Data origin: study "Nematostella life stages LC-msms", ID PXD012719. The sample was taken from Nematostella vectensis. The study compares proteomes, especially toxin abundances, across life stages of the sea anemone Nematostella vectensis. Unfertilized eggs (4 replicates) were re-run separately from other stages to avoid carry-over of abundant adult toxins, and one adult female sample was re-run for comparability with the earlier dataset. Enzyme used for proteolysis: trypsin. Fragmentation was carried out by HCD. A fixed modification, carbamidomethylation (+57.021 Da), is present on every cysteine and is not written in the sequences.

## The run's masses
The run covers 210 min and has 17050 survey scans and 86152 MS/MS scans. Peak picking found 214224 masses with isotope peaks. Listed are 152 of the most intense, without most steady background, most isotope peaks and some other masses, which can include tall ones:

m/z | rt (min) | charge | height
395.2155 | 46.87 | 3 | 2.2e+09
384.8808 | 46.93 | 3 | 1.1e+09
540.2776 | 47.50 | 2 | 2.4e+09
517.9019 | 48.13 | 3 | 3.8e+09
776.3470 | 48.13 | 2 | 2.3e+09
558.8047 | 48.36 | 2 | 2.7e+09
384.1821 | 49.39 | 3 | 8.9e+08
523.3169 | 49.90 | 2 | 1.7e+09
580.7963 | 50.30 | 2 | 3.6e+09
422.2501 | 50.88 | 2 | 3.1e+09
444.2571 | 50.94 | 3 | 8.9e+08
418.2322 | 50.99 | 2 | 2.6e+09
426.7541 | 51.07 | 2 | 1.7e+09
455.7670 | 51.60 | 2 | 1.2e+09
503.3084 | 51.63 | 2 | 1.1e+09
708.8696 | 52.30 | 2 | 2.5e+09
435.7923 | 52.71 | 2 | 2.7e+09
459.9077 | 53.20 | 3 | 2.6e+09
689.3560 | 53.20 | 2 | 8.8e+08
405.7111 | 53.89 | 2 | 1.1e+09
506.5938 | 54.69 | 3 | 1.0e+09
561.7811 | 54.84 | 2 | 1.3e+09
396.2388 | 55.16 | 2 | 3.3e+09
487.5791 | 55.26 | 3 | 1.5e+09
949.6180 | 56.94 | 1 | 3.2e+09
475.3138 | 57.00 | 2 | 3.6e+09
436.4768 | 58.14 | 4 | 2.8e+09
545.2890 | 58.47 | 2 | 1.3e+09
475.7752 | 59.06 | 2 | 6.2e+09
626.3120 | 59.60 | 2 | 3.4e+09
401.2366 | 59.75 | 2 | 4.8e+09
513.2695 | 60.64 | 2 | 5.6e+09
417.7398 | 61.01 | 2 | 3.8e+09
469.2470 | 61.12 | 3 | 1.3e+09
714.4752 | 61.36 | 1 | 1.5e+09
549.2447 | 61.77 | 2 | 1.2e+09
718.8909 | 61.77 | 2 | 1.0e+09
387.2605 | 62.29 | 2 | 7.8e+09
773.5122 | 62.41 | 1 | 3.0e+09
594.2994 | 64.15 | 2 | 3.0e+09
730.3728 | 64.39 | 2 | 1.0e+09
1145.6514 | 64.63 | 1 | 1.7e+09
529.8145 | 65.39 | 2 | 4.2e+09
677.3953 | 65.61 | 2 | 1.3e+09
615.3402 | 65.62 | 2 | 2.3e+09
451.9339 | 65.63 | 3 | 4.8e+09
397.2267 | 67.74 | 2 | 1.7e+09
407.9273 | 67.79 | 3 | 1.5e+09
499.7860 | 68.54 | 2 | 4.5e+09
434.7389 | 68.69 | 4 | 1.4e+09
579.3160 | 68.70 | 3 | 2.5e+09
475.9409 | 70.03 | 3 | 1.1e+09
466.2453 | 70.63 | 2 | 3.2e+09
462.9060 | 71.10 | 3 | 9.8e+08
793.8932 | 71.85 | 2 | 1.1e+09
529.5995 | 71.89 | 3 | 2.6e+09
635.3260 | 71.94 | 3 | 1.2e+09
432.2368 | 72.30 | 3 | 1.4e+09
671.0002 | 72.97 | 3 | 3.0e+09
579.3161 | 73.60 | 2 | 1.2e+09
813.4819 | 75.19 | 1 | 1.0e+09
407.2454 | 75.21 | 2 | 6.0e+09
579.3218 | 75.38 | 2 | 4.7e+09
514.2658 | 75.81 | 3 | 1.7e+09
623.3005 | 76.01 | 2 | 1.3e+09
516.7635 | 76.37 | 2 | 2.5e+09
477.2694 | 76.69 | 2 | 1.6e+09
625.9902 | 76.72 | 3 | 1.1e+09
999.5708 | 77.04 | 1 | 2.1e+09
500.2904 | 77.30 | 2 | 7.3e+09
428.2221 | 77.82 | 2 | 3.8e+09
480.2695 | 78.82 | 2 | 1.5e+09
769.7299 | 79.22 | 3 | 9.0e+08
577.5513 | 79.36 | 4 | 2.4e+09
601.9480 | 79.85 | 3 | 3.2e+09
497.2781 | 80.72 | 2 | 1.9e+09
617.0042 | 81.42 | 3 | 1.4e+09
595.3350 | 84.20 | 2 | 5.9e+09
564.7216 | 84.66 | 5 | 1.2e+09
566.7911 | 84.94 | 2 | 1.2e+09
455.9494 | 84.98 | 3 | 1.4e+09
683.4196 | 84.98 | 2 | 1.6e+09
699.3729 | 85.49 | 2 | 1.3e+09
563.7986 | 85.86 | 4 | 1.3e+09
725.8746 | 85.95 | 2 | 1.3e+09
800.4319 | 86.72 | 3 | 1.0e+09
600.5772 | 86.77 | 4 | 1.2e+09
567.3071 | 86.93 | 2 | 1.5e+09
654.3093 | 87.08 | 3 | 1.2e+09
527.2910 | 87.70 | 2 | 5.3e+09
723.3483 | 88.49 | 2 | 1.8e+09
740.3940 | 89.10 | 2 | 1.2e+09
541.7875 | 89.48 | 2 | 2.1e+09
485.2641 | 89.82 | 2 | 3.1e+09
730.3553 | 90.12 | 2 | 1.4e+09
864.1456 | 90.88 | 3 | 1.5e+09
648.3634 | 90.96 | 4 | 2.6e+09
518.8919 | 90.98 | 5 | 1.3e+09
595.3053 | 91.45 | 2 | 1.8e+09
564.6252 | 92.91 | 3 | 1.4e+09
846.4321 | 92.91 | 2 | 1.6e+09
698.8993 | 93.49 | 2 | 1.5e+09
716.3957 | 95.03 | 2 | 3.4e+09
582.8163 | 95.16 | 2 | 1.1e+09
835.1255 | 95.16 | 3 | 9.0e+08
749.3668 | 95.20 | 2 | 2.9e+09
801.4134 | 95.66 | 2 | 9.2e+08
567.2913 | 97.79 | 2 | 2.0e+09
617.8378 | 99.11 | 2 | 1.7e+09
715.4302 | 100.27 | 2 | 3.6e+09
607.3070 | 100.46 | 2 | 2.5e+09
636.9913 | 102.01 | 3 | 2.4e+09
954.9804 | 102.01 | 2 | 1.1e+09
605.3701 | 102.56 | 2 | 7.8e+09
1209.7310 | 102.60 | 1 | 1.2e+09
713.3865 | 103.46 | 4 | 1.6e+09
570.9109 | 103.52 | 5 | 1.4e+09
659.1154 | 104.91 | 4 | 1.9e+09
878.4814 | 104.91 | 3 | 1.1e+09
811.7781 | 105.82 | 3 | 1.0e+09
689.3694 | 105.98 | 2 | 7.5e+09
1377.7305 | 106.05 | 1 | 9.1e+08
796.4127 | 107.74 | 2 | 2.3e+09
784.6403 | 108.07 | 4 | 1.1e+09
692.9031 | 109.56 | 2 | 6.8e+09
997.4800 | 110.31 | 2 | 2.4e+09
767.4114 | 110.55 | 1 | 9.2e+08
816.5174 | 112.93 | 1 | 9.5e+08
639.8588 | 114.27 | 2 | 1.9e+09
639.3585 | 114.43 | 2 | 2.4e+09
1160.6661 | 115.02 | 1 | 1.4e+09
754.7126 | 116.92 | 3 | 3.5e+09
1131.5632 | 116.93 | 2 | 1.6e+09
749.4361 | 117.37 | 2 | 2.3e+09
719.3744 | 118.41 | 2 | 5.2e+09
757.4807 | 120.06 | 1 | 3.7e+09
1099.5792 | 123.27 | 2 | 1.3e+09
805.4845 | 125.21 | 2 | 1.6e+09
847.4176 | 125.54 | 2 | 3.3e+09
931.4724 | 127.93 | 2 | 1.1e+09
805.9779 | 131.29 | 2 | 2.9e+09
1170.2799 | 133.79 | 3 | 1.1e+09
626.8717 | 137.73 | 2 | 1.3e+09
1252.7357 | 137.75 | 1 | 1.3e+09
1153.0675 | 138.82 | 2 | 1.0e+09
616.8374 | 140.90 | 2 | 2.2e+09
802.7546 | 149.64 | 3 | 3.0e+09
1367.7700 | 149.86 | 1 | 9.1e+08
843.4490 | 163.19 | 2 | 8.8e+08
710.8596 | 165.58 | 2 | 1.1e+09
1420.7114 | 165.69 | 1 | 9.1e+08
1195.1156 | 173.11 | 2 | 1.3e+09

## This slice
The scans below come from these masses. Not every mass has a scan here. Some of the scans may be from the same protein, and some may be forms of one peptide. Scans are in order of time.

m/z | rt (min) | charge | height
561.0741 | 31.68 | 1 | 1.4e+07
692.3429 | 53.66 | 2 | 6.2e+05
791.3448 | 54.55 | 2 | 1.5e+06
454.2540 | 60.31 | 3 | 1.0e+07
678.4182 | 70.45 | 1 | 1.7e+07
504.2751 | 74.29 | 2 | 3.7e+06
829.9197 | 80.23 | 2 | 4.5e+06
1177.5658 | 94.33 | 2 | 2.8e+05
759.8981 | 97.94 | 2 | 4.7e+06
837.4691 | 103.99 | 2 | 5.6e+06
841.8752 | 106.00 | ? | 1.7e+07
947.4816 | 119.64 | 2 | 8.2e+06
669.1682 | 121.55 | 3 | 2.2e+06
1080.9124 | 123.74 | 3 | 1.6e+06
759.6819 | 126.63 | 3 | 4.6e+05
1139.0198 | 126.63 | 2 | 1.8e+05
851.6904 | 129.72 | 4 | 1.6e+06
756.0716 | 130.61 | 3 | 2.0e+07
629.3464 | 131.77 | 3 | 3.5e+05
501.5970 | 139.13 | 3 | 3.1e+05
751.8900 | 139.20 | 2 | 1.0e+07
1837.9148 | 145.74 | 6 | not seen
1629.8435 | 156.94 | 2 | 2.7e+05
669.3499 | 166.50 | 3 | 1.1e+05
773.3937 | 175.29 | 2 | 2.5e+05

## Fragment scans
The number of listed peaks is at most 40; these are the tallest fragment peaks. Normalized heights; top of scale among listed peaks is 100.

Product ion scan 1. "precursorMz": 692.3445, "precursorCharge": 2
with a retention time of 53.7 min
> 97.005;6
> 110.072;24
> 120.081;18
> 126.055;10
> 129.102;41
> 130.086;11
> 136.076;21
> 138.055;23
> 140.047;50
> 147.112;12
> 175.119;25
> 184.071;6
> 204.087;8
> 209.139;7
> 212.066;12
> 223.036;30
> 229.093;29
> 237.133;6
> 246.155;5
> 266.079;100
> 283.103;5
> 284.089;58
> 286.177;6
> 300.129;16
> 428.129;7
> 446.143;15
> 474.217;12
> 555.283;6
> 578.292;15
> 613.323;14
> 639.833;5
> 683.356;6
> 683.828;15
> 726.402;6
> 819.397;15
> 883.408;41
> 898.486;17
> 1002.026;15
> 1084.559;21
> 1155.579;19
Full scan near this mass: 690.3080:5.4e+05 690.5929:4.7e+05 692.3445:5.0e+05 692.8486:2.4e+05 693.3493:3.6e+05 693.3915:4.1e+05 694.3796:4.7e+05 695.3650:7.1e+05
Marked peaks: b2 = 229.09, y1 = 175.12, immonium H = 110.07, y10 = 1084.56, y11 = 1155.58, y8 = 898.49, b3 = 300.13, y11 2+ = 578.29, precursor-NH3 2+ = 683.83, y5 = 613.32, b2-NH3 = 212.07, y6 = 726.40, TAL internal = 286.18, b3-NH3 = 283.10, y2 = 246.16
Interpretation: NNAGETALHVMAR
Reliability: 99%
Source protein: phospholipase A2 (NEMVEDRAFT_v1g94443, A7RV24)

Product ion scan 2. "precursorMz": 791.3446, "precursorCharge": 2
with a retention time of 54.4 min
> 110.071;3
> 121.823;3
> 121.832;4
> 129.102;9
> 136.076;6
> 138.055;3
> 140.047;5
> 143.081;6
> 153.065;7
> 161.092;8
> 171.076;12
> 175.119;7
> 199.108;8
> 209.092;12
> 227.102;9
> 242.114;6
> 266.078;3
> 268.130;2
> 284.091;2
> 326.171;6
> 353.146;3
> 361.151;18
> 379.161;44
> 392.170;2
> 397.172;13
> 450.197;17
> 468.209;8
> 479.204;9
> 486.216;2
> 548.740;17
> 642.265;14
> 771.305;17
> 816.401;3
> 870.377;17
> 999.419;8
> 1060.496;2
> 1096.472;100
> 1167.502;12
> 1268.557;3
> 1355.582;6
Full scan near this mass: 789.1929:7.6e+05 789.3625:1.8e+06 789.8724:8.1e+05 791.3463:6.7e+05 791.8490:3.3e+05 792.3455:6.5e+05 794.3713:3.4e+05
Marked peaks: y9 = 1096.47, y9 2+ = 548.74, y6 = 771.31, y7 = 870.38, y5 = 642.27, b4-H2O = 397.17, y10 = 1167.50, b2-H2O = 209.09, y4 = 479.20, b2 = 227.10, y8 = 999.42, b5-H2O = 468.21, a2 = 199.11, y1 = 175.12, PEV internal = 326.17, immonium Y = 136.08, y12 = 1355.58, y11 = 1268.56, y3 = 392.17, b5 = 486.22
Interpretation: EPSTAPEVEYSCGR
Reliability: 99%
Source protein: Uncharacterized protein (NEMVEDRAFT_v1g218450, A7SW82)

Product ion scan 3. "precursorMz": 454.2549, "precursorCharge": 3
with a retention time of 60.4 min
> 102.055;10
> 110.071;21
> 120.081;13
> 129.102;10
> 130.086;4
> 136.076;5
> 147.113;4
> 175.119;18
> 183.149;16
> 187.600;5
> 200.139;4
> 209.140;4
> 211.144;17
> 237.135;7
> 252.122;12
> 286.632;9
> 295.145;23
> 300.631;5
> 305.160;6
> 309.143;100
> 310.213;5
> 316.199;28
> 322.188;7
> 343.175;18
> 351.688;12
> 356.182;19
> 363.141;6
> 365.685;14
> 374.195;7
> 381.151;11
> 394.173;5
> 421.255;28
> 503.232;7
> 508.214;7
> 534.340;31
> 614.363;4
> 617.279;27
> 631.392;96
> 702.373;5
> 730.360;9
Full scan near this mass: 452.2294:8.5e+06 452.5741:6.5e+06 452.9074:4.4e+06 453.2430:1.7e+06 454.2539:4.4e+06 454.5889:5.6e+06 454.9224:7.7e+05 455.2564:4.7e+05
Marked peaks: b5 2+ = 309.14, y5 = 631.39, y4 = 534.34, y5 2+ = 316.20, y3 = 421.26, b5 = 617.28, immonium H = 110.07, b3-H2O = 356.18, y1 = 175.12, LP internal = 211.14, LP-CO internal = 183.15, b6 2+ = 365.69, immonium F = 120.08, b4 2+ = 252.12, HEN internal = 381.15, immonium E = 102.06, b6 = 730.36, y2 = 322.19, b4 = 503.23, b2 = 237.14, b3 = 374.20, y2-NH3 = 305.16, HEN-H2O internal = 363.14, PLV internal = 310.21, a6 = 702.37, b5-NH3 2+ = 300.63, b3 2+ = 187.60, y5-NH3 = 614.36, a2 = 209.14
Interpretation: HVHENLPLVFR
Reliability: 99%
Source protein: JmjC domain-containing protein (NEMVEDRAFT_v1g248390, A7T0R8)

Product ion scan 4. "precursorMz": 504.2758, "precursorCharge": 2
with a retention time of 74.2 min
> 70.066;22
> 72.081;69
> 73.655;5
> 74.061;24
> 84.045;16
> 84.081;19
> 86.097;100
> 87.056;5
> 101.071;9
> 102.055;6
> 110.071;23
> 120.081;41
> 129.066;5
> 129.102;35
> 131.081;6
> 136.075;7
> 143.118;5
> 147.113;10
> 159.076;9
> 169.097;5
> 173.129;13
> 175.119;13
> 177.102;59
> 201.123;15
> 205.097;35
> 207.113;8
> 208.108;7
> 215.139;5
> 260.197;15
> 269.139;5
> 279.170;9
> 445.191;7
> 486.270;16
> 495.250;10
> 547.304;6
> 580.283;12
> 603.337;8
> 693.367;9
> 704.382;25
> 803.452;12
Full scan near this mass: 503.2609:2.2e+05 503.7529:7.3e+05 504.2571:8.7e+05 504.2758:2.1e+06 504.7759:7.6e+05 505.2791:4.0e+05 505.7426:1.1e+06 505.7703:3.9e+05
Marked peaks: immonium L/I = 86.10, immonium V = 72.08, a2 = 177.10, immonium F = 120.08, y1-H2O = 129.10, b2 = 205.10, y6 = 704.38, immonium T = 74.06, immonium K-NH3 = 84.08, immonium E-H2O = 84.05, b5-H2O = 486.27, VT internal = 201.12, y2 = 260.20, VT-CO internal = 173.13, y7 = 803.45, y1 = 147.11, y5 = 603.34, TVED internal = 445.19, immonium E = 102.06
Interpretation: GFVTVEDIK
Reliability: 99%
Source protein: JmjC domain-containing protein (NEMVEDRAFT_v1g248390, A7T0R8)

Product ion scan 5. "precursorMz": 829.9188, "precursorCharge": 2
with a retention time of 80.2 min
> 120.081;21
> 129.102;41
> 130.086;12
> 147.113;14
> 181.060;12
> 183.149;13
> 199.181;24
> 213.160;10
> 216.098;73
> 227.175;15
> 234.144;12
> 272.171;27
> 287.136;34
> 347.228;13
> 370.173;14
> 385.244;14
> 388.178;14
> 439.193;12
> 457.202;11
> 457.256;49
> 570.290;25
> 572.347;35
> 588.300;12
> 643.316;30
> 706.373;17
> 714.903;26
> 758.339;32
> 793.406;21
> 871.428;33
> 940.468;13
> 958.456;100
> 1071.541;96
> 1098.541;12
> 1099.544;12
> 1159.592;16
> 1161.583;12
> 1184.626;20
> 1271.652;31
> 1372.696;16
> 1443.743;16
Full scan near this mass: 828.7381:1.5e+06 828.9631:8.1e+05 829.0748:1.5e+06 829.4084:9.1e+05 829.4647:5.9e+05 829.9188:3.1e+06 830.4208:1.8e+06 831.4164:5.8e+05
Marked peaks: y9 = 958.46, y10 = 1071.54, b2 = 216.10, y4 = 457.26, b3 = 287.14, y8 = 871.43, y7 = 758.34, y12 = 1271.65, y6 = 643.32, y2 = 272.17, b6-H2O = 570.29, II-CO internal = 199.18, y11 = 1184.63, y14 = 1443.74, y13 = 1372.70, II internal = 227.18, b4-H2O = 370.17, b4 = 388.18, b6 = 588.30, b5-H2O = 457.20
Interpretation: SQATSIISLDADGQPR
Reliability: 99%
Source protein: Uncharacterized protein (NEMVEDRAFT_v1g218450, A7SW82)

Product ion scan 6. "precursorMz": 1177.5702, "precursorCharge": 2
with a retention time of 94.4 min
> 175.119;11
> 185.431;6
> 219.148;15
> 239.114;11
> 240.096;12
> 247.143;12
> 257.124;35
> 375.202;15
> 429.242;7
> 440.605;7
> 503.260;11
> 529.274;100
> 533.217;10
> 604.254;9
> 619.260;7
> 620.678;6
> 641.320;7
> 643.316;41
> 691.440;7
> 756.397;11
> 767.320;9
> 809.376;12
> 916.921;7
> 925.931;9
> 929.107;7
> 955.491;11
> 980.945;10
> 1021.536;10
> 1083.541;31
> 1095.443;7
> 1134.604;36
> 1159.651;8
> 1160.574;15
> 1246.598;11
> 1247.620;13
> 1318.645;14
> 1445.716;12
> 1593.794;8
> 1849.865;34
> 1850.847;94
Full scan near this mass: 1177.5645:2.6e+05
Marked peaks: y4 = 529.27, y5 = 643.32, QQ internal = 257.12, y15 = 1849.87, y9 = 1083.54, b3 = 375.20, a2 = 219.15, b2 = 247.14, y12 = 1445.72, y1 = 175.12, y8 = 955.49, y6 = 756.40, y10 = 1246.60, b4 = 503.26, QPCF internal = 533.22, y16-NH3 2+ = 980.95, PCFQAY internal = 767.32, PCFQA internal = 604.25, y15-NH3 2+ = 916.92
Interpretation: FVQQPCFQAYQQALNPQER as its M+2 isotope
Reliability: 98%
Source protein: Importin 9 (NEMVEDRAFT_v1g106835, A7S6X2)

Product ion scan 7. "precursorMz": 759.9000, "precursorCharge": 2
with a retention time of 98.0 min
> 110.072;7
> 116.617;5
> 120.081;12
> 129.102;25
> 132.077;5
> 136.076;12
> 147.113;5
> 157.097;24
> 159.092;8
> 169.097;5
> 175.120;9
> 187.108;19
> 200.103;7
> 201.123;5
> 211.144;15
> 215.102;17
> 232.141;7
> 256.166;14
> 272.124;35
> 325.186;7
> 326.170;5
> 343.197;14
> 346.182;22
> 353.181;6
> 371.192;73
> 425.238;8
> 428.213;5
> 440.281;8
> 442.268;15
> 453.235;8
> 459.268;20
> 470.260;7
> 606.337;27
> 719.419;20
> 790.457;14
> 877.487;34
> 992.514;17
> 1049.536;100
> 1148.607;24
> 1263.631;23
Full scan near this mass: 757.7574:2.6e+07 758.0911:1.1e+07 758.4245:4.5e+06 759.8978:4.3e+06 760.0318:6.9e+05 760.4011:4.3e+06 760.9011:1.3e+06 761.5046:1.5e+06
Marked peaks: y10 = 1049.54, b4 = 371.19, GVD internal = 272.12, y8 = 877.49, y5 = 606.34, a2 = 129.10, b2 = 157.10, y11 = 1148.61, y12 = 1263.63, y3 = 346.18, y4 = 459.27, y6 = 719.42, VD-CO internal = 187.11, VD internal = 215.10, y9 = 992.51, a5 = 442.27, b3 = 256.17, a4 = 343.20, y7 = 790.46, immonium F = 120.08, y1 = 175.12, y2 = 232.14, b5 = 470.26, b4-H2O = 353.18
Interpretation: VGVDVGDSALFINGR
Reliability: 99%
Source protein: Uncharacterized protein (NEMVEDRAFT_v1g135950, A7SWX7)

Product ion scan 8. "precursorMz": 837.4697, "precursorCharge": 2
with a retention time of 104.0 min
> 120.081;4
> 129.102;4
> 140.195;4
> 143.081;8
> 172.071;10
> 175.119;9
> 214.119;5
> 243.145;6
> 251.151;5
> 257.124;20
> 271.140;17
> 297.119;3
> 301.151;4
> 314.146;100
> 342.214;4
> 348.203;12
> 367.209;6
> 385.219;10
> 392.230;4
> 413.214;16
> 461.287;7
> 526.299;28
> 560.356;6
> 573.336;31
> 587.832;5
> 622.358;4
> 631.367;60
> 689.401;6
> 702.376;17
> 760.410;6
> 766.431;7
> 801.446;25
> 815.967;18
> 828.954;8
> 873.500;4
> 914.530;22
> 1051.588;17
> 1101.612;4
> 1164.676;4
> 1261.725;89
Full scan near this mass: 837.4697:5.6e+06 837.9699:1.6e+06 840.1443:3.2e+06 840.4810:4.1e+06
Marked peaks: b3 = 314.15, y11 = 1261.73, y11 2+ = 631.37, y5 = 573.34, y9 2+ = 526.30, y7 = 801.45, y8 = 914.53, b2 = 257.12, NGV internal = 271.14, y6 = 702.38, y9 = 1051.59, b4 = 413.21, PLH internal = 348.20, NG internal = 172.07, a4 = 385.22, y1 = 175.12, precursor-NH3 2+ = 828.95, b1 = 143.08, y14 2+ = 766.43, PLHL internal = 461.29, PLHLV internal = 560.36, b7 = 760.41, PLHLVE internal = 689.40, LH internal = 251.15, y10 = 1164.68, b8 = 873.50, y11-H2O 2+ = 622.36, b10 = 1101.61, b3-NH3 = 297.12
Interpretation: (carb)-VNGVPLHLVEPSTLR
Reliability: 90%
Source protein: Small ribosomal subunit protein uS9 (NEMVEDRAFT_v1g245162, A7SGN4)

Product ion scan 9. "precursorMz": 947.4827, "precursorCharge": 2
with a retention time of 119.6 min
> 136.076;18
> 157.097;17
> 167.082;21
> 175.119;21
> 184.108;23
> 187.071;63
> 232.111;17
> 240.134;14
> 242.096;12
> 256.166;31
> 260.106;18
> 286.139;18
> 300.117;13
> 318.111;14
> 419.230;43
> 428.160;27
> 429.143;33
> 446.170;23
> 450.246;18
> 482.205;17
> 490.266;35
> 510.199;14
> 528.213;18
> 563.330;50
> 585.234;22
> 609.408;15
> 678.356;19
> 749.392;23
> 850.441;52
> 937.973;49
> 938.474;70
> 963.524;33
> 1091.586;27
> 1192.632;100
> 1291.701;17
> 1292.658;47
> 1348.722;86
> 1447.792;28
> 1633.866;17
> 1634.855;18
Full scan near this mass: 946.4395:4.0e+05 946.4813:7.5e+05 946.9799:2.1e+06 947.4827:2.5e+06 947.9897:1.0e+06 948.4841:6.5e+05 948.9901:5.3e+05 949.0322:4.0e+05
Marked peaks: y10 = 1192.63, y12 = 1348.72, precursor-NH3 2+ = 938.47, GE internal = 187.07, y7 = 850.44, y4 = 563.33, precursor-H2O 2+ = 937.97, b4-NH3 = 429.14, y8 = 963.52, VGV internal = 256.17, y13 = 1447.79, y9 = 1091.59, b4-H2O = 428.16, b4 = 446.17, y6 = 749.39, b6-NH3 = 585.23, y1 = 175.12, y5 = 678.36, b5-NH3 = 528.21, b2 = 260.11, y3 = 450.25, GEV internal = 286.14, VG internal = 157.10, a2 = 232.11, y11 = 1291.70, y15 = 1633.87, MGE internal = 318.11, b2-H2O = 242.10
Interpretation: QMGEVGVTQLTADLFQR as its M+1 isotope
Reliability: 99%
Source protein: JmjC domain-containing protein (NEMVEDRAFT_v1g248390, A7T0R8)

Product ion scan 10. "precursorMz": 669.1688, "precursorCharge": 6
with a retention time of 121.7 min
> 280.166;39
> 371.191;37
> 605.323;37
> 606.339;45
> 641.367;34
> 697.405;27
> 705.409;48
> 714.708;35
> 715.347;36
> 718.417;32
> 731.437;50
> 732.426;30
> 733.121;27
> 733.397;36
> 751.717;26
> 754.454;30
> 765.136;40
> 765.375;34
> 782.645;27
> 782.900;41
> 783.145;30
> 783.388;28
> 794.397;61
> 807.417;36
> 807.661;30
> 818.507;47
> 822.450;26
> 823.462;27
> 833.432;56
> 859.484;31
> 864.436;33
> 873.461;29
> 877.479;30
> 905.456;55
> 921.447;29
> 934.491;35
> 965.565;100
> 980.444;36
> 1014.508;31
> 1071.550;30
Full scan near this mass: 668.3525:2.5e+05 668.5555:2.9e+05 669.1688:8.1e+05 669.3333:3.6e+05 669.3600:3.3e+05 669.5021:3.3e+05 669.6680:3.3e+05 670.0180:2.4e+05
Marked peaks: y7 = 833.43, y5 = 605.32, y6 = 718.42
Interpretation: FAGFCTVVAEGACEAKDPLCIHIFQLAGIDLGHHVR as its M+1 isotope
Reliability: 60%
Source protein: N-acetyl-D-glucosamine kinase (NEMVEDRAFT_v1g204972, A7S0N7), if the peptide is right

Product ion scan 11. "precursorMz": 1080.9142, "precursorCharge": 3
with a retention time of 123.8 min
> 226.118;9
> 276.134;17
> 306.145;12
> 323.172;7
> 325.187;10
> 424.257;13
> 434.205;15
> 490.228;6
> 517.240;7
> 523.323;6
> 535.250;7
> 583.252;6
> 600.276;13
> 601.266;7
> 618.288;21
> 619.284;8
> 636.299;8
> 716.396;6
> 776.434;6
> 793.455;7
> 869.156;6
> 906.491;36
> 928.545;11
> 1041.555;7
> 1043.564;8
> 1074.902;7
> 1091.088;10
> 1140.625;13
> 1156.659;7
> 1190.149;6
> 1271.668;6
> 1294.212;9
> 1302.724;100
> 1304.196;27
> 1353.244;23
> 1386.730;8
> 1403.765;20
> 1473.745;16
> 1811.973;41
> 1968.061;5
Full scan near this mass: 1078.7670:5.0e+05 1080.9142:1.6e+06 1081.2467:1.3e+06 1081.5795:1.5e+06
Marked peaks: y24 2+ = 1302.72, y16 = 1811.97, y16 2+ = 906.49, y25 2+ = 1353.24, b6-H2O = 618.29, y26 2+ = 1403.77, FQ internal = 276.13, y13 = 1473.75, b4 = 434.21, y21 2+ = 1140.63, PQVV internal = 424.26, b3 = 306.15, y8 = 928.55, PQV internal = 325.19, y20 2+ = 1091.09, y24-NH3 2+ = 1294.21, PQ internal = 226.12, b6 = 636.30, y9 = 1043.56, precursor-NH3 3+ = 1074.90, y19 2+ = 1041.56, b5-H2O = 517.24, b5 = 535.25, y10 = 1156.66, PQVVV internal = 523.32, y6 = 716.40, y22 2+ = 1190.15, y11 = 1271.67, y18 = 1968.06
Interpretation: TGFQTTPQVVVNGVPLKSDDIDIVEEAVIR as its M+1 isotope
Reliability: 99%
Source protein: Uncharacterized protein (NEMVEDRAFT_v1g135950, A7SWX7)

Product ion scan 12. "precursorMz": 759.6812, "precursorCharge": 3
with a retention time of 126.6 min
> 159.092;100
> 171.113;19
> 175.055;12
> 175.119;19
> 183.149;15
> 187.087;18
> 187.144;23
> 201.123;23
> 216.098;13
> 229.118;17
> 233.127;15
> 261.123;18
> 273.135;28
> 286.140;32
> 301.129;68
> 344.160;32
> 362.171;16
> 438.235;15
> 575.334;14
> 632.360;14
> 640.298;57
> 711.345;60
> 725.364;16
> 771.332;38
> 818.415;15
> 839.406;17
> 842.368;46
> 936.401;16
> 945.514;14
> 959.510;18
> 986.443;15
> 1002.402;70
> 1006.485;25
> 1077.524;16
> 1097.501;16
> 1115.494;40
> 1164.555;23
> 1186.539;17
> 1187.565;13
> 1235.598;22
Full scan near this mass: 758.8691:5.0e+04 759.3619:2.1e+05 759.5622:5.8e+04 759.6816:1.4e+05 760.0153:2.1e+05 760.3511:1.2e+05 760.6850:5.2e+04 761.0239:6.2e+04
Marked peaks: y8 = 1002.40, y5 = 640.30, y7 = 842.37, y9 = 1115.49, y6 = 771.33, b3 = 286.14, b2 = 171.11, y3 = 438.24
Interpretation: AVDIFNTCAGLICAMSDYQK
Reliability: 90%
Source protein: Importin 9 (NEMVEDRAFT_v1g106835, A7S6X2)

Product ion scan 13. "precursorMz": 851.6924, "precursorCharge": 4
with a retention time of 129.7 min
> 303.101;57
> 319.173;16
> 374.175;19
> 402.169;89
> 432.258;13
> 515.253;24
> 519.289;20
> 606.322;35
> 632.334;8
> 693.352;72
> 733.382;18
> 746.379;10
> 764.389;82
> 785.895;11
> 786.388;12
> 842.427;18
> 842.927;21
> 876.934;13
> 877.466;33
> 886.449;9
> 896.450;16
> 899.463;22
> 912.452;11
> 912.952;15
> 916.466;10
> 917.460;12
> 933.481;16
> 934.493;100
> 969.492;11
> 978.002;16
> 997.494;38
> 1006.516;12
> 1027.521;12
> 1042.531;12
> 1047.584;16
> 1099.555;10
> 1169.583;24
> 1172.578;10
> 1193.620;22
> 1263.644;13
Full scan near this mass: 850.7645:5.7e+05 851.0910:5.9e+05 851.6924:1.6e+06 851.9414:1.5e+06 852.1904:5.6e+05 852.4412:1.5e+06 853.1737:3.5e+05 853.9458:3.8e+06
Marked peaks: none made
Interpretation: none found

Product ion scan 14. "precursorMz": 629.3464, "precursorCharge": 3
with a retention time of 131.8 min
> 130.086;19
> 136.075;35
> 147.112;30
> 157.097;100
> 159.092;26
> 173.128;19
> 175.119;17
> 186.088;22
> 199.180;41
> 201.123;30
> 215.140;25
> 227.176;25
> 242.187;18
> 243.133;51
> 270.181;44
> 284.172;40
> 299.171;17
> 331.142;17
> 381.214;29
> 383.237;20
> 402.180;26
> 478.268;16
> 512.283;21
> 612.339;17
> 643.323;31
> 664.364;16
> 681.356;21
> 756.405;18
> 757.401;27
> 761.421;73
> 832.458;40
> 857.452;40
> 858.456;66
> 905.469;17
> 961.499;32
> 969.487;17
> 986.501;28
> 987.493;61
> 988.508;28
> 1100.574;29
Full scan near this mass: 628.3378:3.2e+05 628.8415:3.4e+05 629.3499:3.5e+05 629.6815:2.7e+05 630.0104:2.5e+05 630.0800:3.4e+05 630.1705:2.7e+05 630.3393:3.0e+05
Marked peaks: y7 = 761.42, y8 = 832.46, y9 = 961.50, y1 = 147.11, y7 2+ = 381.21, b2 = 186.09, b7-H2O = 681.36, y1-NH3 = 130.09, b3 = 299.17, b6 = 612.34, y4 = 478.27, y6 = 664.36
Interpretation: NALELASILEAPSVMVTK
Reliability: 99%
Source protein: Uncharacterized protein (NEMVEDRAFT_v1g204542, A7RZP7)

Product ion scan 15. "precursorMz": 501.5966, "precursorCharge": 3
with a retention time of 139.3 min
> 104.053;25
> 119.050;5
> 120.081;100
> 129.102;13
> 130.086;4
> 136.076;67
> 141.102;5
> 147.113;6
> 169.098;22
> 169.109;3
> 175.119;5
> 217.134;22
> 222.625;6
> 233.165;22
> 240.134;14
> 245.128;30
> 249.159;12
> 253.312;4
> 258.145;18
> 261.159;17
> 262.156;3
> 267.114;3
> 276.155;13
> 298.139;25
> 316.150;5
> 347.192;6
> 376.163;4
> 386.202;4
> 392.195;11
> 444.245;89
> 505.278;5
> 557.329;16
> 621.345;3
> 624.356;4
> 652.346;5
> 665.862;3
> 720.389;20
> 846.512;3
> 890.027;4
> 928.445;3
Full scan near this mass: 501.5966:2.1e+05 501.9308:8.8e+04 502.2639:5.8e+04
Marked peaks: immonium F = 120.08, y4 = 444.25, immonium Y = 136.08, FP internal = 245.13, PAE internal = 298.14, immonium M = 104.05, FP-CO internal = 217.13, a2 = 233.17, PA internal = 169.10, y6 = 720.39, y2-H2O = 258.15, b2 = 261.16, y5 = 557.33, y2 = 276.16, y1-H2O = 129.10, FPF internal = 392.20, y4 2+ = 222.63, y3 = 347.19, y1 = 147.11, b5 = 652.35, b4 = 505.28, PA-CO internal = 141.10, y1-NH3 = 130.09, a5 = 624.36, b7-H2O = 928.45
Interpretation: FIFPFMYLPAEK
Reliability: 99%
Source protein: C2 domain-containing protein (NEMVEDRAFT_v1g170650, A7SHC3)

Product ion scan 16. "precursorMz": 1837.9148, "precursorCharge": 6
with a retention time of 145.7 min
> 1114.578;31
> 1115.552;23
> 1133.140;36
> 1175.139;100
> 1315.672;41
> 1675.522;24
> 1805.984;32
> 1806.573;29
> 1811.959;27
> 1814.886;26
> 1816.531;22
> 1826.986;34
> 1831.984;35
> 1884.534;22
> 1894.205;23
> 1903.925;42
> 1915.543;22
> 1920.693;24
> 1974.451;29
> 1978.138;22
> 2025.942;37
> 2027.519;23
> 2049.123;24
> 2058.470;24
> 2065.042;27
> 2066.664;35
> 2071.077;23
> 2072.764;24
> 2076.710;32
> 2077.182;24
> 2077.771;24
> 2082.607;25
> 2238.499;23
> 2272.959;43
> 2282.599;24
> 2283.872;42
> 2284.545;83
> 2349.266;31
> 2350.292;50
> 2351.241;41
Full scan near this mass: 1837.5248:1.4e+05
Marked peaks: none made
Interpretation: unassigned

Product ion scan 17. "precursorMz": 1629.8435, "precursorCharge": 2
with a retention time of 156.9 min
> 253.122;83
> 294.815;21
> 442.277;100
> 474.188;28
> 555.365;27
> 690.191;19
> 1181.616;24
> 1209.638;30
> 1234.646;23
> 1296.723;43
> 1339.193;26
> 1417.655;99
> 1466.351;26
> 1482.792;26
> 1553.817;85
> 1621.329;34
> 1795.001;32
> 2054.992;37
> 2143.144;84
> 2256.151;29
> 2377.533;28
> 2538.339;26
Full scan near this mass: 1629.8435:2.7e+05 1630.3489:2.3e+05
Marked peaks: y4 = 442.28, y15 = 1553.82, y20 = 2143.14, y12 = 1296.72, precursor-NH3 2+ = 1621.33, y17 = 1795.00, PMMN internal = 474.19, y5 = 555.37, y14 = 1482.79
Interpretation: FTPMMNPALLNSFLQASVSGLQNNQLPAVR
Reliability: 60%
Source protein: Importin 9 (NEMVEDRAFT_v1g106835, A7S6X2), if the peptide is right

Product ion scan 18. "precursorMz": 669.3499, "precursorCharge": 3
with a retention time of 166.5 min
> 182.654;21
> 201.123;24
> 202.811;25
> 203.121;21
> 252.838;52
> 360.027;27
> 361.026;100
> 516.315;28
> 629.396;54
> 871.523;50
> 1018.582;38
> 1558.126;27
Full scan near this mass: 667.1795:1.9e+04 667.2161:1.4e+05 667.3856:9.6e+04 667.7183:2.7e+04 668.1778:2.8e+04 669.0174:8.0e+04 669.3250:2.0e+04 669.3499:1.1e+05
Marked peaks: y5 = 629.40, y7 = 871.52, y8 = 1018.58, y4 = 516.32, a2 = 203.12
Interpretation: MVDIDDLNAFELLDILR as its M+1 isotope
Reliability: 90%
Source protein: Uncharacterized protein (NEMVEDRAFT_v1g135950, A7SWX7)

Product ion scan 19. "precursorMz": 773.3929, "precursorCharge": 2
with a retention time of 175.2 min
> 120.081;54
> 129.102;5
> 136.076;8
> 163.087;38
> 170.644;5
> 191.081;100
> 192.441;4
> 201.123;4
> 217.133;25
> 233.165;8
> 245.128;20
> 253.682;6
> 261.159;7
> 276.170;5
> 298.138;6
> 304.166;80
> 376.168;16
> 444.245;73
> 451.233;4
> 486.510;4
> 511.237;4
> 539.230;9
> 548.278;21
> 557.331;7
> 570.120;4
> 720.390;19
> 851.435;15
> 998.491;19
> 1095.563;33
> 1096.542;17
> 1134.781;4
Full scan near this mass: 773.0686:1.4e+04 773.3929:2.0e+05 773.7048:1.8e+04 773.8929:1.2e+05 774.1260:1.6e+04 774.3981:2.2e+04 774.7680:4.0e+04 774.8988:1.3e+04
Compared with scan 15, this peptide measures about 43.00 Da heavier. Shared peaks include scan 15's y4, y5 and y6. Shifted by that mass: that scan's b2 to 304.17, b4 to 548.28.
Marked peaks: b1 = 191.08, b2 = 304.17, y4 = 444.25, immonium F = 120.08, a1 = 163.09, y9 = 1095.56, FP-CO internal = 217.13, b4 = 548.28, FP internal = 245.13, y8 = 998.49, y6 = 720.39, PFM internal = 376.17, y7 = 851.44, PFMY internal = 539.23, IF-CO internal = 233.17, immonium Y = 136.08, y5 = 557.33, IF internal = 261.16, PAE internal = 298.14, a2 = 276.17, y1-H2O = 129.10, b3 = 451.23
Interpretation: (carb)-FIFPFMYLPAEK
Reliability: 90%
Source protein: C2 domain-containing protein (NEMVEDRAFT_v1g170650, A7SHC3)

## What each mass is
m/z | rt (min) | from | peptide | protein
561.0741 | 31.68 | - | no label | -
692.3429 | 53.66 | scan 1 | NNAGETALHVMAR | phospholipase A2 (A7RV24)
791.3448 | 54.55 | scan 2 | EPSTAPEVEYSCGR | Uncharacterized protein (A7SW82)
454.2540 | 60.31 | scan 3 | HVHENLPLVFR | JmjC domain-containing protein (A7T0R8)
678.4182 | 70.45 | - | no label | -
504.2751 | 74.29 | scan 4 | GFVTVEDIK | JmjC domain-containing protein (A7T0R8)
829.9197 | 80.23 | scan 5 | SQATSIISLDADGQPR | Uncharacterized protein (A7SW82)
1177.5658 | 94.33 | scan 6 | FVQQPCFQAYQQALNPQER as its M+2 isotope | Importin 9 (A7S6X2)
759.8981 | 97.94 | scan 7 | VGVDVGDSALFINGR | Uncharacterized protein (A7SWX7)
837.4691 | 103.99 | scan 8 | (carb)-VNGVPLHLVEPSTLR | Small ribosomal subunit protein uS9 (A7SGN4)
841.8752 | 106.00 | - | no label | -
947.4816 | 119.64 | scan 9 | QMGEVGVTQLTADLFQR as its M+1 isotope | JmjC domain-containing protein (A7T0R8)
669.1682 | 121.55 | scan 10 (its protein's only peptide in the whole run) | FAGFCTVVAEGACEAKDPLCIHIFQLAGIDLGHHVR as its M+1 isotope (uncertain) | N-acetyl-D-glucosamine kinase (A7S0N7), if the peptide is right (rests on one peptide)
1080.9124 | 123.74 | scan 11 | TGFQTTPQVVVNGVPLKSDDIDIVEEAVIR as its M+1 isotope | Uncharacterized protein (A7SWX7)
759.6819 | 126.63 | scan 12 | AVDIFNTCAGLICAMSDYQK | Importin 9 (A7S6X2)
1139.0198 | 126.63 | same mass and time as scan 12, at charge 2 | AVDIFNTCAGLICAMSDYQK | Importin 9 (A7S6X2)
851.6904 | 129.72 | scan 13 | no label | -
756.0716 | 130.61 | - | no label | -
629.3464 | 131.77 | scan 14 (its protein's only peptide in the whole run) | NALELASILEAPSVMVTK | Uncharacterized protein (A7RZP7) (rests on one peptide)
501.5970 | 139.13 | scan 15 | FIFPFMYLPAEK | C2 domain-containing protein (A7SHC3)
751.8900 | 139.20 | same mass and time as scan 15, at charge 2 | FIFPFMYLPAEK | C2 domain-containing protein (A7SHC3)
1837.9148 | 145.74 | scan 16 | no label | -
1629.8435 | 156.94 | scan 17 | FTPMMNPALLNSFLQASVSGLQNNQLPAVR (uncertain) | Importin 9 (A7S6X2), if the peptide is right
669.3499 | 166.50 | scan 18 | MVDIDDLNAFELLDILR as its M+1 isotope | Uncharacterized protein (A7SWX7)
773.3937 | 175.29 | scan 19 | (carb)-FIFPFMYLPAEK | C2 domain-containing protein (A7SHC3)

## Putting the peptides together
- Scans 2 and 5: 2 peptides of Uncharacterized protein (NEMVEDRAFT_v1g218450, A7SW82). These scans cover residues 44-57 and 310-325 of its 366 residues.
- Scans 3, 4 and 9: 3 peptides of JmjC domain-containing protein (NEMVEDRAFT_v1g248390, A7T0R8). These scans cover residues 32-42, 296-312 and 346-354 of its 360 residues.
- Scans 6 and 12: 2 peptides of Importin 9 (NEMVEDRAFT_v1g106835, A7S6X2). These scans cover residues 58-77 and 914-932 of its 942 residues. Scan 17 may belong here too.
- Scans 7, 11 and 18: 3 peptides of Uncharacterized protein (NEMVEDRAFT_v1g135950, A7SWX7). These scans cover residues 354-385 and 598-627 of its 679 residues.